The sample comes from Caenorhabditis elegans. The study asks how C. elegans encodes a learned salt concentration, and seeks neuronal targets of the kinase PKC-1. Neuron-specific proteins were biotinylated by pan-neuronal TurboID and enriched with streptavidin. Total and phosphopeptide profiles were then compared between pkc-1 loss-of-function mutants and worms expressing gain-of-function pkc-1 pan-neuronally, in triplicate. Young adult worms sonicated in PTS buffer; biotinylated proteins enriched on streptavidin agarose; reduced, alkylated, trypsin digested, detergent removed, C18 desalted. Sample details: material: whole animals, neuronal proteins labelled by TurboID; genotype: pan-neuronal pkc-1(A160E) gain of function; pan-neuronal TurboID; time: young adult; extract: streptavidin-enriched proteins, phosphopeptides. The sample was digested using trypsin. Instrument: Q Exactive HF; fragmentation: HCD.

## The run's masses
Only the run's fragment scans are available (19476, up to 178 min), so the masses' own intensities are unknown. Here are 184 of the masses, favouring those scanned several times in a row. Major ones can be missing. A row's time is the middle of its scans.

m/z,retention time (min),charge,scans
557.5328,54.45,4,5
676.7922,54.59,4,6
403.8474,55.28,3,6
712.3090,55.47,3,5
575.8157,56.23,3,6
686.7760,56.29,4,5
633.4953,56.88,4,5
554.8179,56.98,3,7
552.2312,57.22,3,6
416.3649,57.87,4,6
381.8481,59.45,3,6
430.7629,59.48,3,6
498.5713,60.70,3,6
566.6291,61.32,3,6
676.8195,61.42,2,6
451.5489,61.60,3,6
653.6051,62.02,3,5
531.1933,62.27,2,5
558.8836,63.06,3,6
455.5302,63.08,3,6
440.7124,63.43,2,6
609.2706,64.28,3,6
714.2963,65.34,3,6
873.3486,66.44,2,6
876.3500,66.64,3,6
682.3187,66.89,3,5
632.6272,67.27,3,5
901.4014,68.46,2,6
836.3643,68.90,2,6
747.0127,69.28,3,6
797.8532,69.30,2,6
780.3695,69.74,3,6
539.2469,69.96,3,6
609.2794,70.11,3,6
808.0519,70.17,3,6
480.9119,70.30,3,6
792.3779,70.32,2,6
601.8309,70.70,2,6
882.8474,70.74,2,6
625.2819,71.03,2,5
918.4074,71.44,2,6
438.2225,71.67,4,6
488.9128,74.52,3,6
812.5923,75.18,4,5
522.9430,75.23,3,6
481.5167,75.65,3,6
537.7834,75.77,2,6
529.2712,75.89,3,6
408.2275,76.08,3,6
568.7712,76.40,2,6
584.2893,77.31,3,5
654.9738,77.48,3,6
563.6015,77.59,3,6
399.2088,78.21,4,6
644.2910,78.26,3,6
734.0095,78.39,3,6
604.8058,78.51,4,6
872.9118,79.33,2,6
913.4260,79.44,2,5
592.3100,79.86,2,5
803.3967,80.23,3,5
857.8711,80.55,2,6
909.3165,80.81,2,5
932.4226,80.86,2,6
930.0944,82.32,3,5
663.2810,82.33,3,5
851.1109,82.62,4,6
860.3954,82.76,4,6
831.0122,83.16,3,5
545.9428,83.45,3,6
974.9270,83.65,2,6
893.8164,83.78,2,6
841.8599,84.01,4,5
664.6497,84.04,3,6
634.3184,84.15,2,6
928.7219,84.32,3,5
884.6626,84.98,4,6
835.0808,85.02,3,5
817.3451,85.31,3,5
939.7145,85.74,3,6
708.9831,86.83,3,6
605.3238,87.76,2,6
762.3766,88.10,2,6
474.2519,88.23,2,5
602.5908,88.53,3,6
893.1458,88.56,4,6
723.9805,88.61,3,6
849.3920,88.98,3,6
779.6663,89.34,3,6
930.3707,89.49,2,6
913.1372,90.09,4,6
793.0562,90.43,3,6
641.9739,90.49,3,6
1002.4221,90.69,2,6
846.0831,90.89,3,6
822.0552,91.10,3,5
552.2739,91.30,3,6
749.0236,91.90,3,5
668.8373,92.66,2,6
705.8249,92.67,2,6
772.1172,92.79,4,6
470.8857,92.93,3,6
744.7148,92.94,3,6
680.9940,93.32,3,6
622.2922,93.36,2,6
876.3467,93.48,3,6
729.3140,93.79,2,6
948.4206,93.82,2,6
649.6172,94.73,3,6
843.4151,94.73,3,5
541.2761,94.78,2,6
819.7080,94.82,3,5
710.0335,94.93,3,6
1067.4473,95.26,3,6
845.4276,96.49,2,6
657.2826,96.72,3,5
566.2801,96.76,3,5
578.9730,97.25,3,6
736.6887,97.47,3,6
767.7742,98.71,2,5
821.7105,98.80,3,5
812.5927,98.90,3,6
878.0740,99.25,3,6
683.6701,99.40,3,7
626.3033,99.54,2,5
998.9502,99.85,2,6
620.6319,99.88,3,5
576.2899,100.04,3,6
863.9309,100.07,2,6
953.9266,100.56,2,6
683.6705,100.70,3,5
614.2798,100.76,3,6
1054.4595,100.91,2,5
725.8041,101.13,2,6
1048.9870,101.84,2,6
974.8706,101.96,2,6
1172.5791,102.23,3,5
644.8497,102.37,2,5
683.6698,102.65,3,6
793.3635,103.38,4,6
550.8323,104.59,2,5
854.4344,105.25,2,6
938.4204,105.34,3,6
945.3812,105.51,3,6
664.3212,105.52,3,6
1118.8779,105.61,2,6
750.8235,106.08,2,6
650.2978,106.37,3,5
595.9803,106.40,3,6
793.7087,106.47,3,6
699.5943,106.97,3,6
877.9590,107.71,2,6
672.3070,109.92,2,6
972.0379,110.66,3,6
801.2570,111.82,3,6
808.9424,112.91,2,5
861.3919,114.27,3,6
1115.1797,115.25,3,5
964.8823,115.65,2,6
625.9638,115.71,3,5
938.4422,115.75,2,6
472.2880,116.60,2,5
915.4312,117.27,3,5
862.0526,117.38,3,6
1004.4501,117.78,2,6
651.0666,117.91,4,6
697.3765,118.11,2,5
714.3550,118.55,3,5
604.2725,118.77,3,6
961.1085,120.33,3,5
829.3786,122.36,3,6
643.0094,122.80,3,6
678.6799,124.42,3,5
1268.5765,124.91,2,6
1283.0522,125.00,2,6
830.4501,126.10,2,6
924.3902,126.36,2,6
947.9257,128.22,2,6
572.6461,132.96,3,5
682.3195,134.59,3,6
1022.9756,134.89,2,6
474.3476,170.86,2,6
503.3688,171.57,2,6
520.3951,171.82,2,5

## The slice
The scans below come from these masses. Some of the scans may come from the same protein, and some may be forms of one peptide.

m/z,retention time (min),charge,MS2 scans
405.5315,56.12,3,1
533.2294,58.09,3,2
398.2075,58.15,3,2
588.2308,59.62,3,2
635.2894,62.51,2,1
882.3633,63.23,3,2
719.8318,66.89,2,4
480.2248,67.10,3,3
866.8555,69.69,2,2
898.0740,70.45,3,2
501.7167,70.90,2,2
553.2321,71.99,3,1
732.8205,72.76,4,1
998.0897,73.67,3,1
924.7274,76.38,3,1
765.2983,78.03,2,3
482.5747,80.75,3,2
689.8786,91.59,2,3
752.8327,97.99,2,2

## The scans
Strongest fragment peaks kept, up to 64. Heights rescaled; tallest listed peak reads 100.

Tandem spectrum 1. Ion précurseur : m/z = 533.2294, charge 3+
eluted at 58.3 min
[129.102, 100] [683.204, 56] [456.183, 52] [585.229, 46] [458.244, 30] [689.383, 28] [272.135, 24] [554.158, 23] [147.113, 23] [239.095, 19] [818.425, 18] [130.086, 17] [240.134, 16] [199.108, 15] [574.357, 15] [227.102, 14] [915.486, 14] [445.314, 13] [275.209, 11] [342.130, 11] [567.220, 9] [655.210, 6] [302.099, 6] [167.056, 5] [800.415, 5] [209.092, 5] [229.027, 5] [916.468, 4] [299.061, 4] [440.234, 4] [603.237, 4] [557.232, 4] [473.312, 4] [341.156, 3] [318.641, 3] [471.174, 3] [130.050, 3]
Interpretation: RDS(+79.97)DEPEDEGLKK
Confidence in the match: confident, 99%
From: SNU (Yeast Small NUclear ribonucleoprotein associated) homolog (snu-66, O01524)
Peak annotations: 147.11 is y1 | 275.21 is y2 | 445.31 is y4 | 574.36 is y5 | 689.38 is y6 | 818.43 is y7 | 915.49 is y8 | 458.24 is y8 2+ | 272.14 is b2 | 554.16 is b4 | 683.20 is b5 | 129.10 is y1-H2O | 130.09 is y1-NH3 | 800.42 is y7-H2O | 341.16 is b3-H3PO4 | 456.18 is b4-H3PO4 | 585.23 is b5-H3PO4 | 655.21 is a5 | 199.11 is internal EP-CO | 209.09 is internal EP-H2O | 227.10 is internal EP | 302.10 is internal DEG | 342.13 is internal DEP | 471.17 is internal DEPE

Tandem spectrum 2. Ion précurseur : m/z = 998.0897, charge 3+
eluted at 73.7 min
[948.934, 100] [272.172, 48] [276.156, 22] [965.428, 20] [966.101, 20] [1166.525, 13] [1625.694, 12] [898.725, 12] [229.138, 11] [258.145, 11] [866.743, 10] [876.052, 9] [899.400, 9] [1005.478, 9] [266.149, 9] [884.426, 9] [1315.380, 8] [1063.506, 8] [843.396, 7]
Interpretation: unidentified

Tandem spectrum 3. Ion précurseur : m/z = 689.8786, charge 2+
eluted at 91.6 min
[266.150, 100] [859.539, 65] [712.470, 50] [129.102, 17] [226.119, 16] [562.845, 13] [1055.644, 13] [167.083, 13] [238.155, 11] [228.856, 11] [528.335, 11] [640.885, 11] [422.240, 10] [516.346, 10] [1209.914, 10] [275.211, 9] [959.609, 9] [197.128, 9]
Interpretation: VGS(+79.97)PVFPVIQKK
Confidence in the match: confident, 99%
From: DUF3402 domain-containing protein (farl-11, A0A1D3PCL0)
Peak annotations: 275.21 is y2 | 516.35 is y4 | 712.47 is y6 | 859.54 is y7 | 1055.64 is y9 | 528.34 is y9 2+ | 562.85 is y10-H3PO4 2+ | 226.12 is b3-H3PO4 | 422.24 is b5-H3PO4 | 129.10 is a2 | 640.89 is p-H3PO4 2+ | 197.13 is internal PV

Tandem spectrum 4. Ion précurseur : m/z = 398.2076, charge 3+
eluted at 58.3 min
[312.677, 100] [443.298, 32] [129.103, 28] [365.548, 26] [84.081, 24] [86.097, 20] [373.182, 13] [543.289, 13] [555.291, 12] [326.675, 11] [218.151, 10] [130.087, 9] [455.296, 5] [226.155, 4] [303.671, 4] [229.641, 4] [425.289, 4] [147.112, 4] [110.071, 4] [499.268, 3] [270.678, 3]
Interpretation: SRELS(+79.97)PPKAK
Confidence in the match: confident, 98%
From: Major sperm protein (osm-10, Q22622)
Peak annotations: 147.11 is y1 | 218.15 is y2 | 443.30 is y4 | 270.68 is y5 2+ | 373.18 is b3 | 129.10 is y1-H2O | 130.09 is y1-NH3 | 425.29 is y4-H2O | 555.29 is b5-H3PO4 | 326.68 is b6-H3PO4 2+ | 365.55 is p-H3PO4 3+ | 226.16 is internal PK | 84.08 is imm K-NH3 | 86.10 is imm L/I

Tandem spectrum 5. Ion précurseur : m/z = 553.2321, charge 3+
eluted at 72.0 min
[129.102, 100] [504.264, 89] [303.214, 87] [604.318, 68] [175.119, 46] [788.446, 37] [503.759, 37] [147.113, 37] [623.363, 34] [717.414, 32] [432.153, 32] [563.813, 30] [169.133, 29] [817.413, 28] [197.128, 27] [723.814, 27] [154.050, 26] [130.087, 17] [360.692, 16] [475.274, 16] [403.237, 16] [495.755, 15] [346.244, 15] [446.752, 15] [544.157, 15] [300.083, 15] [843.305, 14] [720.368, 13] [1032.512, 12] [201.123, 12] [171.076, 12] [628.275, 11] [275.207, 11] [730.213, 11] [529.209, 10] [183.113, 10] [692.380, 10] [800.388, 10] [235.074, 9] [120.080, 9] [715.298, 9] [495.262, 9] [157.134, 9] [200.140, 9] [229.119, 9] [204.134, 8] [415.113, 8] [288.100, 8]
Interpretation: IDS(+79.97)DDEDALEEAKK
Confidence in the match: confident, 99%
From: SNU (Yeast Small NUclear ribonucleoprotein associated) homolog (snu-66, O01524)
Peak annotations: 147.11 is y1 | 275.21 is y2 | 346.24 is y3 | 717.41 is y6 | 788.45 is y7 | 1032.51 is y9 | 715.30 is y12 2+ | 229.12 is b2 | 129.10 is y1-H2O | 130.09 is y1-NH3 | 723.81 is y13-H3PO4 2+ | 843.31 is b8-H3PO4 | 201.12 is a2

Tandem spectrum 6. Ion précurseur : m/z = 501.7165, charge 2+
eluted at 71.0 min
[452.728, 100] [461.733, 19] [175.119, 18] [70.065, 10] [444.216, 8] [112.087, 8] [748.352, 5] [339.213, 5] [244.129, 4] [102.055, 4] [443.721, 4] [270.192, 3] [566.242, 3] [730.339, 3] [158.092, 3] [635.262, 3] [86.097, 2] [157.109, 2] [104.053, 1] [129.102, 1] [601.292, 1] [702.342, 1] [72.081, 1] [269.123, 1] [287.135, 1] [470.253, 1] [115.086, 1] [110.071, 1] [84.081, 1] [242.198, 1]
Interpretation: RLS(+79.97)MMER
Confidence in the match: confident, 99%
From: Spectrin beta chain (unc-70, E0AHA7)
Peak annotations: 175.12 is y1 | 566.24 is y4 | 270.19 is b2 | 157.11 is y1-H2O | 158.09 is y1-NH3 | 287.14 is y2-NH3 | 635.26 is y5-H3PO4 | 748.35 is y6-H3PO4 | 339.21 is b3-H3PO4 | 470.25 is b4-H3PO4 | 601.29 is b5-H3PO4 | 730.34 is b6-H3PO4 | 242.20 is a2 | 452.73 is p-H3PO4 2+ | 86.10 is imm L/I | 102.06 is imm E | 104.05 is imm M | 112.09 is imm R-NH3

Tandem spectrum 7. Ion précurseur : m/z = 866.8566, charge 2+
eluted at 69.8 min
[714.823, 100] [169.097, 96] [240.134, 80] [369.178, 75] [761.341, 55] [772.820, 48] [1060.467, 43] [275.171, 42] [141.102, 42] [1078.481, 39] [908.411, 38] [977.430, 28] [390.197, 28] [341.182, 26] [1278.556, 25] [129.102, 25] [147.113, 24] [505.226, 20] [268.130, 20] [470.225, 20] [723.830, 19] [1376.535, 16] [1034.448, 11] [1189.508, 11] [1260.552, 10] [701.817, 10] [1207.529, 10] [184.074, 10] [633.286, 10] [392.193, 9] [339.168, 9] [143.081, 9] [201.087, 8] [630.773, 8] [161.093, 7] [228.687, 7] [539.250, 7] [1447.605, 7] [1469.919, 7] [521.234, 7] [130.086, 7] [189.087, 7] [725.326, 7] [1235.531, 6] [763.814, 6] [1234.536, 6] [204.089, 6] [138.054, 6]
Interpretation: STPAAETS(+79.97)FGAQDDGAK
Confidence in the match: probable, 90%
Also possible: STPAAET(+79.97)SFGAQDDGAK (unlikely, 5%)
The doubt is over which residue is modified.
From: Spectrin beta chain (unc-70, E0AHA7)
Peak annotations under the best match: 147.11 is y1 | 275.17 is y3 | 390.20 is y4 | 505.23 is y5 | 633.29 is y6 | 761.34 is y8 | 908.41 is y9 | 1376.54 is y13 | 772.82 is y15 2+ | 189.09 is b2 | 129.10 is y1-H2O | 130.09 is y1-NH3 | 977.43 is y10-H3PO4 | 1078.48 is y11-H3PO4 | 1207.53 is y12-H3PO4 | 1278.56 is y13-H3PO4 | 723.83 is y15-H3PO4 2+ | 763.81 is y15-H2O 2+ | 268.13 is b3-H2O | 339.17 is b4-H2O | 539.25 is b6-H2O | 161.09 is a2 | 141.10 is internal PA-CO | 143.08 is internal AA | 169.10 is internal PA | 201.09 is internal AE | 240.13 is internal PAA | 341.18 is internal TPAA | 369.18 is internal PAAE | 470.23 is internal PAAET

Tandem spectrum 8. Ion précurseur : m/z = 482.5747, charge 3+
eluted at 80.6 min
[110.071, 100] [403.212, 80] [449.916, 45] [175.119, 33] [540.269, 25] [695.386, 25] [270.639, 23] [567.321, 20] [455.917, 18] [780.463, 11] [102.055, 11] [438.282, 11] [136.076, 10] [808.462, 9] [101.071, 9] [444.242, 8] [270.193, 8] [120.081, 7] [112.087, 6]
Interpretation: RIS(+79.97)VEQLHPMR
Confidence in the match: confident, 99%
From: R3H-associated N-terminal domain-containing protein (CELE_Y46G5A.18, Q9U2F1)
Peak annotations: 175.12 is y1 | 403.21 is y3 | 540.27 is y4 | 270.64 is y4 2+ | 270.19 is b2 | 438.28 is b4-H3PO4 | 567.32 is b5-H3PO4 | 695.39 is b6-H3PO4 | 808.46 is b7-H3PO4 | 449.92 is p-H3PO4 3+ | 101.07 is imm Q | 102.06 is imm E | 110.07 is imm H | 112.09 is imm R-NH3

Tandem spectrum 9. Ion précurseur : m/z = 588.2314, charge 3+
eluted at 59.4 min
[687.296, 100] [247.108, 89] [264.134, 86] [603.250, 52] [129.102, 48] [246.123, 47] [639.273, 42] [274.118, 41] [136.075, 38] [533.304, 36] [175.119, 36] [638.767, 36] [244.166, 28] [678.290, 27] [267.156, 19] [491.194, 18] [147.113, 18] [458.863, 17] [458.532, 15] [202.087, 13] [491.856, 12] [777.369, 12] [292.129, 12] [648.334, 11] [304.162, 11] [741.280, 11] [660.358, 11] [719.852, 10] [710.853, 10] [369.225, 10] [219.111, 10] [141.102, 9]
Interpretation: QYPAS(+79.97)DDEEDTKER
Confidence in the match: confident, 99%
From: Major sperm protein (osm-10, Q22622)
Peak annotations: 175.12 is y1 | 304.16 is y2 | 533.30 is y4 | 267.16 is y4 2+ | 648.33 is y5 | 777.37 is y6 | 491.19 is y12 3+ | 292.13 is b2 | 603.25 is y10-H3PO4 2+ | 638.77 is y11-H3PO4 2+ | 687.30 is y12-H3PO4 2+ | 274.12 is b2-H2O | 264.13 is a2 | 136.08 is imm Y | 639.27 is y11-H3PO4 2+ M+1

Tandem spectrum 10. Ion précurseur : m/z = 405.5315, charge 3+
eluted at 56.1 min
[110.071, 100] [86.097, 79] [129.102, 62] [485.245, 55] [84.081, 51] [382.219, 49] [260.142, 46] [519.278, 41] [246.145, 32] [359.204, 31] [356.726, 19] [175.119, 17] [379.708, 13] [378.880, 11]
Interpretation: RGPAHIGS(+79.97)PSR
Confidence in the match: confident, 99%
From: Spectrin beta chain (unc-70, E0AHA7)
Peak annotations: 175.12 is y1 | 359.20 is y3 | 382.22 is b4 | 519.28 is b5 | 260.14 is b5 2+ | 485.25 is y5-H3PO4 | 379.71 is b8-H3PO4 2+ | 86.10 is imm L/I | 110.07 is imm H

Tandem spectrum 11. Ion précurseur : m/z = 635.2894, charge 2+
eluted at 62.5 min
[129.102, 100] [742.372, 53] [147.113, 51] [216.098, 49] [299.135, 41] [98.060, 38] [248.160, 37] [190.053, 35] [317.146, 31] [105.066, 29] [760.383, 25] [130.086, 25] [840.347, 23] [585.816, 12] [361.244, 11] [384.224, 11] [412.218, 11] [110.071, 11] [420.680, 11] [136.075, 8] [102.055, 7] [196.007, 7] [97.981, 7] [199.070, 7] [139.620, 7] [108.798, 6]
Interpretation: SQTLPAEGS(+79.97)ATK
Confidence in the match: probable, 90%
From: Spectrin beta chain (unc-70, E0AHA7)
Peak annotations: 147.11 is y1 | 248.16 is y2 | 840.35 is y8 | 420.68 is y8 2+ | 216.10 is b2 | 317.15 is b3 | 129.10 is y1-H2O | 130.09 is y1-NH3 | 742.37 is y8-H3PO4 | 199.07 is b2-NH3 | 299.14 is b3-H2O | 412.22 is b4-H2O | 102.06 is imm E

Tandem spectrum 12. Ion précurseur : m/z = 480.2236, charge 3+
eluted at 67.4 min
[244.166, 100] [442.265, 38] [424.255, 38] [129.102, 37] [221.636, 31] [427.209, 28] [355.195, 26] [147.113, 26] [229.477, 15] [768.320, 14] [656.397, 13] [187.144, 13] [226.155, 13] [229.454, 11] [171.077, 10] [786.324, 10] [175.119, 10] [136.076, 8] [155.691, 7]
Interpretation: GDS(+79.97)RESATLPTPK
Confidence in the match: possible, 50%
Also possible: GDSRES(+79.97)ATLPTPK (unlikely, 35%); none of these (unlikely, 15%)
The doubt is over which residue is modified.
From: Major sperm protein (osm-10, Q22622)
Peak annotations under the best match: 147.11 is y1 | 244.17 is y2 | 442.27 is y4 | 221.64 is y4 2+ | 656.40 is y6 | 129.10 is y1-H2O | 226.16 is y2-H2O | 424.26 is y4-H2O

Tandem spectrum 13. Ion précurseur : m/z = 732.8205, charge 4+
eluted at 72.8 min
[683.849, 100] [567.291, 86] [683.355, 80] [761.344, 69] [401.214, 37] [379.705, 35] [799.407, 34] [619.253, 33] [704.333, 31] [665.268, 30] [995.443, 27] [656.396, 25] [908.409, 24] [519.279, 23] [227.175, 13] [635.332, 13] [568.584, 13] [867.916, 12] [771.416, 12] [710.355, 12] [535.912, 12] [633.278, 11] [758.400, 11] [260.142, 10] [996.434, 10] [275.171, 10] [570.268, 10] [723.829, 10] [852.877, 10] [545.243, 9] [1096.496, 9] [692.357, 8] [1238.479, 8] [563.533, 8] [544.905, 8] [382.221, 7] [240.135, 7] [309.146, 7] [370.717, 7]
Interpretation: RGPAHIGS(+79.97)PSRST(+79.97)PAAETSFGAQDDGAK
Confidence in the match: possible, 45%
Also possible: RGPAHIGS(+79.97)PSRS(+79.97)TPAAETSFGAQDDGAK (unlikely, 20%); RGPAHIGS(+79.97)PS(+79.97)RSTPAAETSFGAQDDGAK (unlikely, 15%); none of these (unlikely, 20%)
The doubt is over which residue is modified.
From: Spectrin beta chain (unc-70, E0AHA7), if the peptide is right
Peak annotations under the best match: 275.17 is y3 | 633.28 is y6 | 761.34 is y8 | 908.41 is y9 | 995.44 is y10 | 1096.50 is y11 | 382.22 is b4 | 519.28 is b5 | 260.14 is b5 2+ | 544.91 is b15 3+ | 568.58 is b16 3+ | 723.83 is y15-H2O 2+ | 758.40 is b8-H3PO4 | 379.71 is b8-H3PO4 2+ | 867.92 is b17-H3PO4 2+ | 240.14 is internal PAA | 545.24 is b15 3+ M+1

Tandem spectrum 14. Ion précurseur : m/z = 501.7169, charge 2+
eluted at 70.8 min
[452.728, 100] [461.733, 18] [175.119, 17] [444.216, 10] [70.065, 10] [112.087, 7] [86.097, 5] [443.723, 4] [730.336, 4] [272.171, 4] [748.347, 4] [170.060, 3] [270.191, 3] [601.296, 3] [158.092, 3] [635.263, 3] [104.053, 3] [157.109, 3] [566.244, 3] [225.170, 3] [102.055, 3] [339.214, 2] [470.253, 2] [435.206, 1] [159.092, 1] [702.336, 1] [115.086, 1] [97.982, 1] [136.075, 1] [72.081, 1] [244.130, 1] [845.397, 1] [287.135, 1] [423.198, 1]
Same precursor as scan 6 and at about the same time. Shared peaks include that scan's b2, y1 and y4.
Interpretation: RLS(+79.97)MMER
Confidence in the match: confident, 99%
From: Spectrin beta chain (unc-70, E0AHA7)
Peak annotations: 175.12 is y1 | 435.21 is y3 | 566.24 is y4 | 270.19 is b2 | 157.11 is y1-H2O | 158.09 is y1-NH3 | 287.14 is y2-NH3 | 635.26 is y5-H3PO4 | 748.35 is y6-H3PO4 | 339.21 is b3-H3PO4 | 470.25 is b4-H3PO4 | 601.30 is b5-H3PO4 | 730.34 is b6-H3PO4 | 452.73 is p-H3PO4 2+ | 86.10 is imm L/I | 102.06 is imm E | 104.05 is imm M | 112.09 is imm R-NH3

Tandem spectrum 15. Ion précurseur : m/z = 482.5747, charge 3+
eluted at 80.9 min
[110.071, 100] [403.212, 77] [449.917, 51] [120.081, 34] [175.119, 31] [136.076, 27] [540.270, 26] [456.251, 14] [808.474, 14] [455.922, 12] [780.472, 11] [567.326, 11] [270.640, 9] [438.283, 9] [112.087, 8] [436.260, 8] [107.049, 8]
Same precursor as scan 8 and at about the same time. Recurring here: scan 8's y1, y3, y4 and y4 2+.
Interpretation: RIS(+79.97)VEQLHPMR
Confidence in the match: confident, 99%
From: R3H-associated N-terminal domain-containing protein (CELE_Y46G5A.18, Q9U2F1)
Peak annotations: 175.12 is y1 | 403.21 is y3 | 540.27 is y4 | 270.64 is y4 2+ | 438.28 is b4-H3PO4 | 567.33 is b5-H3PO4 | 808.47 is b7-H3PO4 | 449.92 is p-H3PO4 3+ | 110.07 is imm H | 112.09 is imm R-NH3

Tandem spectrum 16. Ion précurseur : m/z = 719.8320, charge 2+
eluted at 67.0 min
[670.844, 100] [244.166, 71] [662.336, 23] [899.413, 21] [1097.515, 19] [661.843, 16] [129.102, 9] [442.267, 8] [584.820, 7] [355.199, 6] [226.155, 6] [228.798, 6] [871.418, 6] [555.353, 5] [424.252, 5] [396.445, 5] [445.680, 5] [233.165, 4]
Interpretation: GDS(+79.97)RESATLPTPK
Confidence in the match: possible, 45%
Also possible: GDSRES(+79.97)ATLPTPK (unlikely, 30%); GDSRESAT(+79.97)LPTPK (unlikely, 15%)
The doubt is over which residue is modified.
From: Major sperm protein (osm-10, Q22622)
Peak annotations under the best match: 244.17 is y2 | 442.27 is y4 | 555.35 is y5 | 129.10 is y1-H2O | 226.16 is y2-H2O | 424.25 is y4-H2O | 584.82 is y11-H3PO4 2+ | 899.41 is b9-H3PO4 | 1097.52 is b11-H3PO4 | 670.84 is p-H3PO4 2+

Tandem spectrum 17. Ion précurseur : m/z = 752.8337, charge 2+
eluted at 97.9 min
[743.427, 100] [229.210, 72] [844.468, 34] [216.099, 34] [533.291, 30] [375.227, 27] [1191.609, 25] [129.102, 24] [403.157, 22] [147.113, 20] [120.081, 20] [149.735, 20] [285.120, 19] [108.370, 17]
Interpretation: TNS(+79.97)YDTPLGTLDK
Confidence in the match: probable, 90%
From: SNU (Yeast Small NUclear ribonucleoprotein associated) homolog (snu-66, O01524)
Peak annotations: 147.11 is y1 | 375.23 is y3 | 533.29 is y5 | 743.43 is y7 | 844.47 is y8 | 216.10 is b2 | 129.10 is y1-H2O | 1191.61 is y11-H3PO4 | 285.12 is b3-H3PO4

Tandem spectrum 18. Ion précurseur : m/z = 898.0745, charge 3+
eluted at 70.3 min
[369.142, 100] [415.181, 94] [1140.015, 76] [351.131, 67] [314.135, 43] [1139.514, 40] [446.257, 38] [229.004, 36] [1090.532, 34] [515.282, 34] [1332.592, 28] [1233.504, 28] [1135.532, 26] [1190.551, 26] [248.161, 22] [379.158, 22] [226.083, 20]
Interpretation: TPDTPTTSSGSASGIVTSC(+57.02)SGKS(+79.97)PTTK
Confidence in the match: likely, 80%
Also possible: none of these (unlikely, 20%)
From: R3H-associated N-terminal domain-containing protein (CELE_Y46G5A.18, Q9U2F1), if the peptide is right
Peak annotations: 248.16 is y2 | 446.26 is y4 | 1233.50 is y11 | 1332.59 is y12 | 1139.51 is y23 2+ | 314.14 is b3 | 415.18 is b4 | 515.28 is y5-H3PO4 | 1135.53 is y11-H3PO4 | 1090.53 is y23-H3PO4 2+ | 1140.02 is y23 2+ M+1

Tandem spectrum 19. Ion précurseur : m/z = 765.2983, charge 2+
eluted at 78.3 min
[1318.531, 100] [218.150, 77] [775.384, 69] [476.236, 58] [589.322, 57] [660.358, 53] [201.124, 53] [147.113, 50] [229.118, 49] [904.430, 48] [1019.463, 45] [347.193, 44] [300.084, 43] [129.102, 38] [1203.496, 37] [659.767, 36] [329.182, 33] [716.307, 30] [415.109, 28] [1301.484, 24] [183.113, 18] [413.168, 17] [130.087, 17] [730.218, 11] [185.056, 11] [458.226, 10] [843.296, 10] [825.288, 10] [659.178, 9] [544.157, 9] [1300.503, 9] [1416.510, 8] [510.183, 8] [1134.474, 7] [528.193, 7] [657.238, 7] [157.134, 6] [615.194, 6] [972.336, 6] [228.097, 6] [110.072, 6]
Relative to scan 5, this peptide measures about 128.09 Da lighter. Recurring here: scan 5's b2 and y1. Moved by the same mass: scan 5's y3 to 218.15 (y2 here), y6 to 589.32 (y5 here), y7 to 660.36 (y6 here), y9 to 904.43 (y8 here).
Interpretation: IDS(+79.97)DDEDALEEAK
Confidence in the match: confident, 99%
From: SNU (Yeast Small NUclear ribonucleoprotein associated) homolog (snu-66, O01524)
Peak annotations: 147.11 is y1 | 218.15 is y2 | 347.19 is y3 | 476.24 is y4 | 589.32 is y5 | 660.36 is y6 | 775.38 is y7 | 904.43 is y8 | 1019.46 is y9 | 1134.47 is y10 | 1301.48 is y11 | 1416.51 is y12 | 229.12 is b2 | 129.10 is y1-H2O | 130.09 is y1-NH3 | 329.18 is y3-H2O | 458.23 is y4-H2O | 1203.50 is y11-H3PO4 | 1318.53 is y12-H3PO4 | 659.77 is y12-H3PO4 2+ | 413.17 is b4-H3PO4 | 528.19 is b5-H3PO4 | 657.24 is b6-H3PO4 | 843.30 is b8-H3PO4 | 201.12 is a2 | 716.31 is p-H3PO4 2+

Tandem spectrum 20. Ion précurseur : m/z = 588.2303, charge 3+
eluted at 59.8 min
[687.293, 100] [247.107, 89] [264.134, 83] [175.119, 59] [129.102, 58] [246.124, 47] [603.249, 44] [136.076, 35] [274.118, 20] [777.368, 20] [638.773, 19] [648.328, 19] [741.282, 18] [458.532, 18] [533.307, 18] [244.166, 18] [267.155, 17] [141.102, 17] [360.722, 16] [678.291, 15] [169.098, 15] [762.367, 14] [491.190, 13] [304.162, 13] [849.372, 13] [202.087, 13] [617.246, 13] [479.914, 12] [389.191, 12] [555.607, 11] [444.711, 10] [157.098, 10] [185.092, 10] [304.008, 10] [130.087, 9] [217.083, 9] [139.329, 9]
The same precursor as scan 9 and at about the same time. Shared peaks include scan 9's y1, y2, y4, y4 2+, y5, y6 and y12 3+.
Interpretation: QYPAS(+79.97)DDEEDTKER
Confidence in the match: confident, 99%
From: Major sperm protein (osm-10, Q22622)
Peak annotations: 175.12 is y1 | 304.16 is y2 | 533.31 is y4 | 267.16 is y4 2+ | 648.33 is y5 | 777.37 is y6 | 389.19 is y6 2+ | 491.19 is y12 3+ | 444.71 is y7-H2O 2+ | 603.25 is y10-H3PO4 2+ | 638.77 is y11-H3PO4 2+ | 687.29 is y12-H3PO4 2+ | 274.12 is b2-H2O | 264.13 is a2 | 141.10 is internal PA-CO | 169.10 is internal PA | 217.08 is internal DT | 136.08 is imm Y

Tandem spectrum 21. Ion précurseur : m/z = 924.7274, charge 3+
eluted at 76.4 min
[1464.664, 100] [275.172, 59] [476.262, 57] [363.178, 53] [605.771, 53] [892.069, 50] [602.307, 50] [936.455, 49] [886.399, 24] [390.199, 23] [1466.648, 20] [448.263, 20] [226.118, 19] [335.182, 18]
Interpretation: GPAHIGS(+79.97)PSRST(+79.97)PAAETSFGAQDDGAK
Confidence in the match: possible, 40%
Also possible: GPAHIGS(+79.97)PS(+79.97)RSTPAAETSFGAQDDGAK (unlikely, 25%); GPAHIGS(+79.97)PSRS(+79.97)TPAAETSFGAQDDGAK (unlikely, 15%); none of these (unlikely, 20%)
The doubt is over which residue is modified.
From: Spectrin beta chain (unc-70, E0AHA7), if the peptide is right
Peak annotations under the best match: 275.17 is y3 | 390.20 is y4 | 1464.66 is y15 | 226.12 is b3 | 363.18 is b4 | 476.26 is b5 | 602.31 is b7-H3PO4 | 605.77 is b12-H3PO4 2+ | 335.18 is a4 | 892.07 is p-H3PO4 3+

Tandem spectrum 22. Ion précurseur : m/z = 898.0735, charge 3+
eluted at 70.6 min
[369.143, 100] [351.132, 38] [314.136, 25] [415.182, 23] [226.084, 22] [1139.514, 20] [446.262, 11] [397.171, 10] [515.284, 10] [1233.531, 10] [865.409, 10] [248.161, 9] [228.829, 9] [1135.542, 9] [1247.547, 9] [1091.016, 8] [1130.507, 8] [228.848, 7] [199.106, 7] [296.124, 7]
Interpretation: TPDTPTTSSGSASGIVTSC(+57.02)SGKS(+79.97)PTTK
Confidence in the match: likely, 75%
Also possible: none of these (unlikely, 25%)
From: R3H-associated N-terminal domain-containing protein (CELE_Y46G5A.18, Q9U2F1), if the peptide is right
Peak annotations: 248.16 is y2 | 446.26 is y4 | 1233.53 is y11 | 1139.51 is y23 2+ | 199.11 is b2 | 314.14 is b3 | 415.18 is b4 | 1247.55 is b14 | 515.28 is y5-H3PO4 | 1135.54 is y11-H3PO4 | 1130.51 is y23-H2O 2+ | 296.12 is b3-H2O | 397.17 is b4-H2O | 865.41 is p-H3PO4 3+

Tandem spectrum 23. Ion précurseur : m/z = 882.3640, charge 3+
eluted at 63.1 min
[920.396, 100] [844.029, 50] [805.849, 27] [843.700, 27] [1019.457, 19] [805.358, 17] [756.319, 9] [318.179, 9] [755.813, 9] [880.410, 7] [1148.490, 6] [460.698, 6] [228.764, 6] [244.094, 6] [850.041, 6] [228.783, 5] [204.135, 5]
Interpretation: QDGKDEDGEIS(+79.97)DKEVPESSSDNGK
Confidence in the match: probable, 90%
From: SNU (Yeast Small NUclear ribonucleoprotein associated) homolog (snu-66, O01524)
Peak annotations: 204.14 is y2 | 318.18 is y3 | 920.40 is y9 | 460.70 is y9 2+ | 1019.46 is y10 | 1148.49 is y11 | 244.09 is b2 | 880.41 is y17-H3PO4 2+

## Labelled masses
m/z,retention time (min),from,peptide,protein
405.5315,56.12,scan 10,RGPAHIGS(+79.97)PSR,unc-70
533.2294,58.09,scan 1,RDS(+79.97)DEPEDEGLKK,snu-66
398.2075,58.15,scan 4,SRELS(+79.97)PPKAK,osm-10
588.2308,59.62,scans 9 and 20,QYPAS(+79.97)DDEEDTKER,osm-10
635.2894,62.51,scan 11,SQTLPAEGS(+79.97)ATK,unc-70
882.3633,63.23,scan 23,QDGKDEDGEIS(+79.97)DKEVPESSSDNGK,snu-66
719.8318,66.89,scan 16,GDS(+79.97)RESATLPTPK (site uncertain),osm-10
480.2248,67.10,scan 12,GDS(+79.97)RESATLPTPK (site uncertain),osm-10
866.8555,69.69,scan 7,STPAAETS(+79.97)FGAQDDGAK (site uncertain),unc-70
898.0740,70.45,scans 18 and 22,TPDTPTTSSGSASGIVTSC(+57.02)SGKS(+79.97)PTTK (uncertain),"R3H-associated N-terminal domain-containing protein (Q9U2F1), if the peptide is right"
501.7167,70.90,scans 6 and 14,RLS(+79.97)MMER,unc-70
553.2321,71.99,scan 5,IDS(+79.97)DDEDALEEAKK,snu-66
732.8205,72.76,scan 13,RGPAHIGS(+79.97)PSRST(+79.97)PAAETSFGAQDDGAK (only a guess),"unc-70, if the peptide is right"
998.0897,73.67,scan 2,no label,-
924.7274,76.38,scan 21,GPAHIGS(+79.97)PSRST(+79.97)PAAETSFGAQDDGAK (only a guess),"unc-70, if the peptide is right"
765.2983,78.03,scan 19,IDS(+79.97)DDEDALEEAK,snu-66
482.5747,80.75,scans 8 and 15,RIS(+79.97)VEQLHPMR,R3H-associated N-terminal domain-containing protein (Q9U2F1)
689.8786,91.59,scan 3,VGS(+79.97)PVFPVIQKK,farl-11
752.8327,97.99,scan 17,TNS(+79.97)YDTPLGTLDK,snu-66

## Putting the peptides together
- Scans 1, 5, 17, 19 and 23: 5 peptides of SNU (Yeast Small NUclear ribonucleoprotein associated) homolog (snu-66, O01524). These scans cover residues 384-396, 399-422, 616-629 and 790-802 of its 829 residues.
- Scans 4, 9, 12, 16 and 20: 3 peptides of Major sperm protein (osm-10, Q22622). These scans cover residues 103-112 and 156-182 of its 419 residues.
- Scans 6, 7, 10, 11 and 14: 4 peptides of Spectrin beta chain (unc-70, E0AHA7). These scans cover residues 1056-1062, 2157-2184 and 2304-2315 of its 2326 residues. Scans 13 and 21 may belong here too.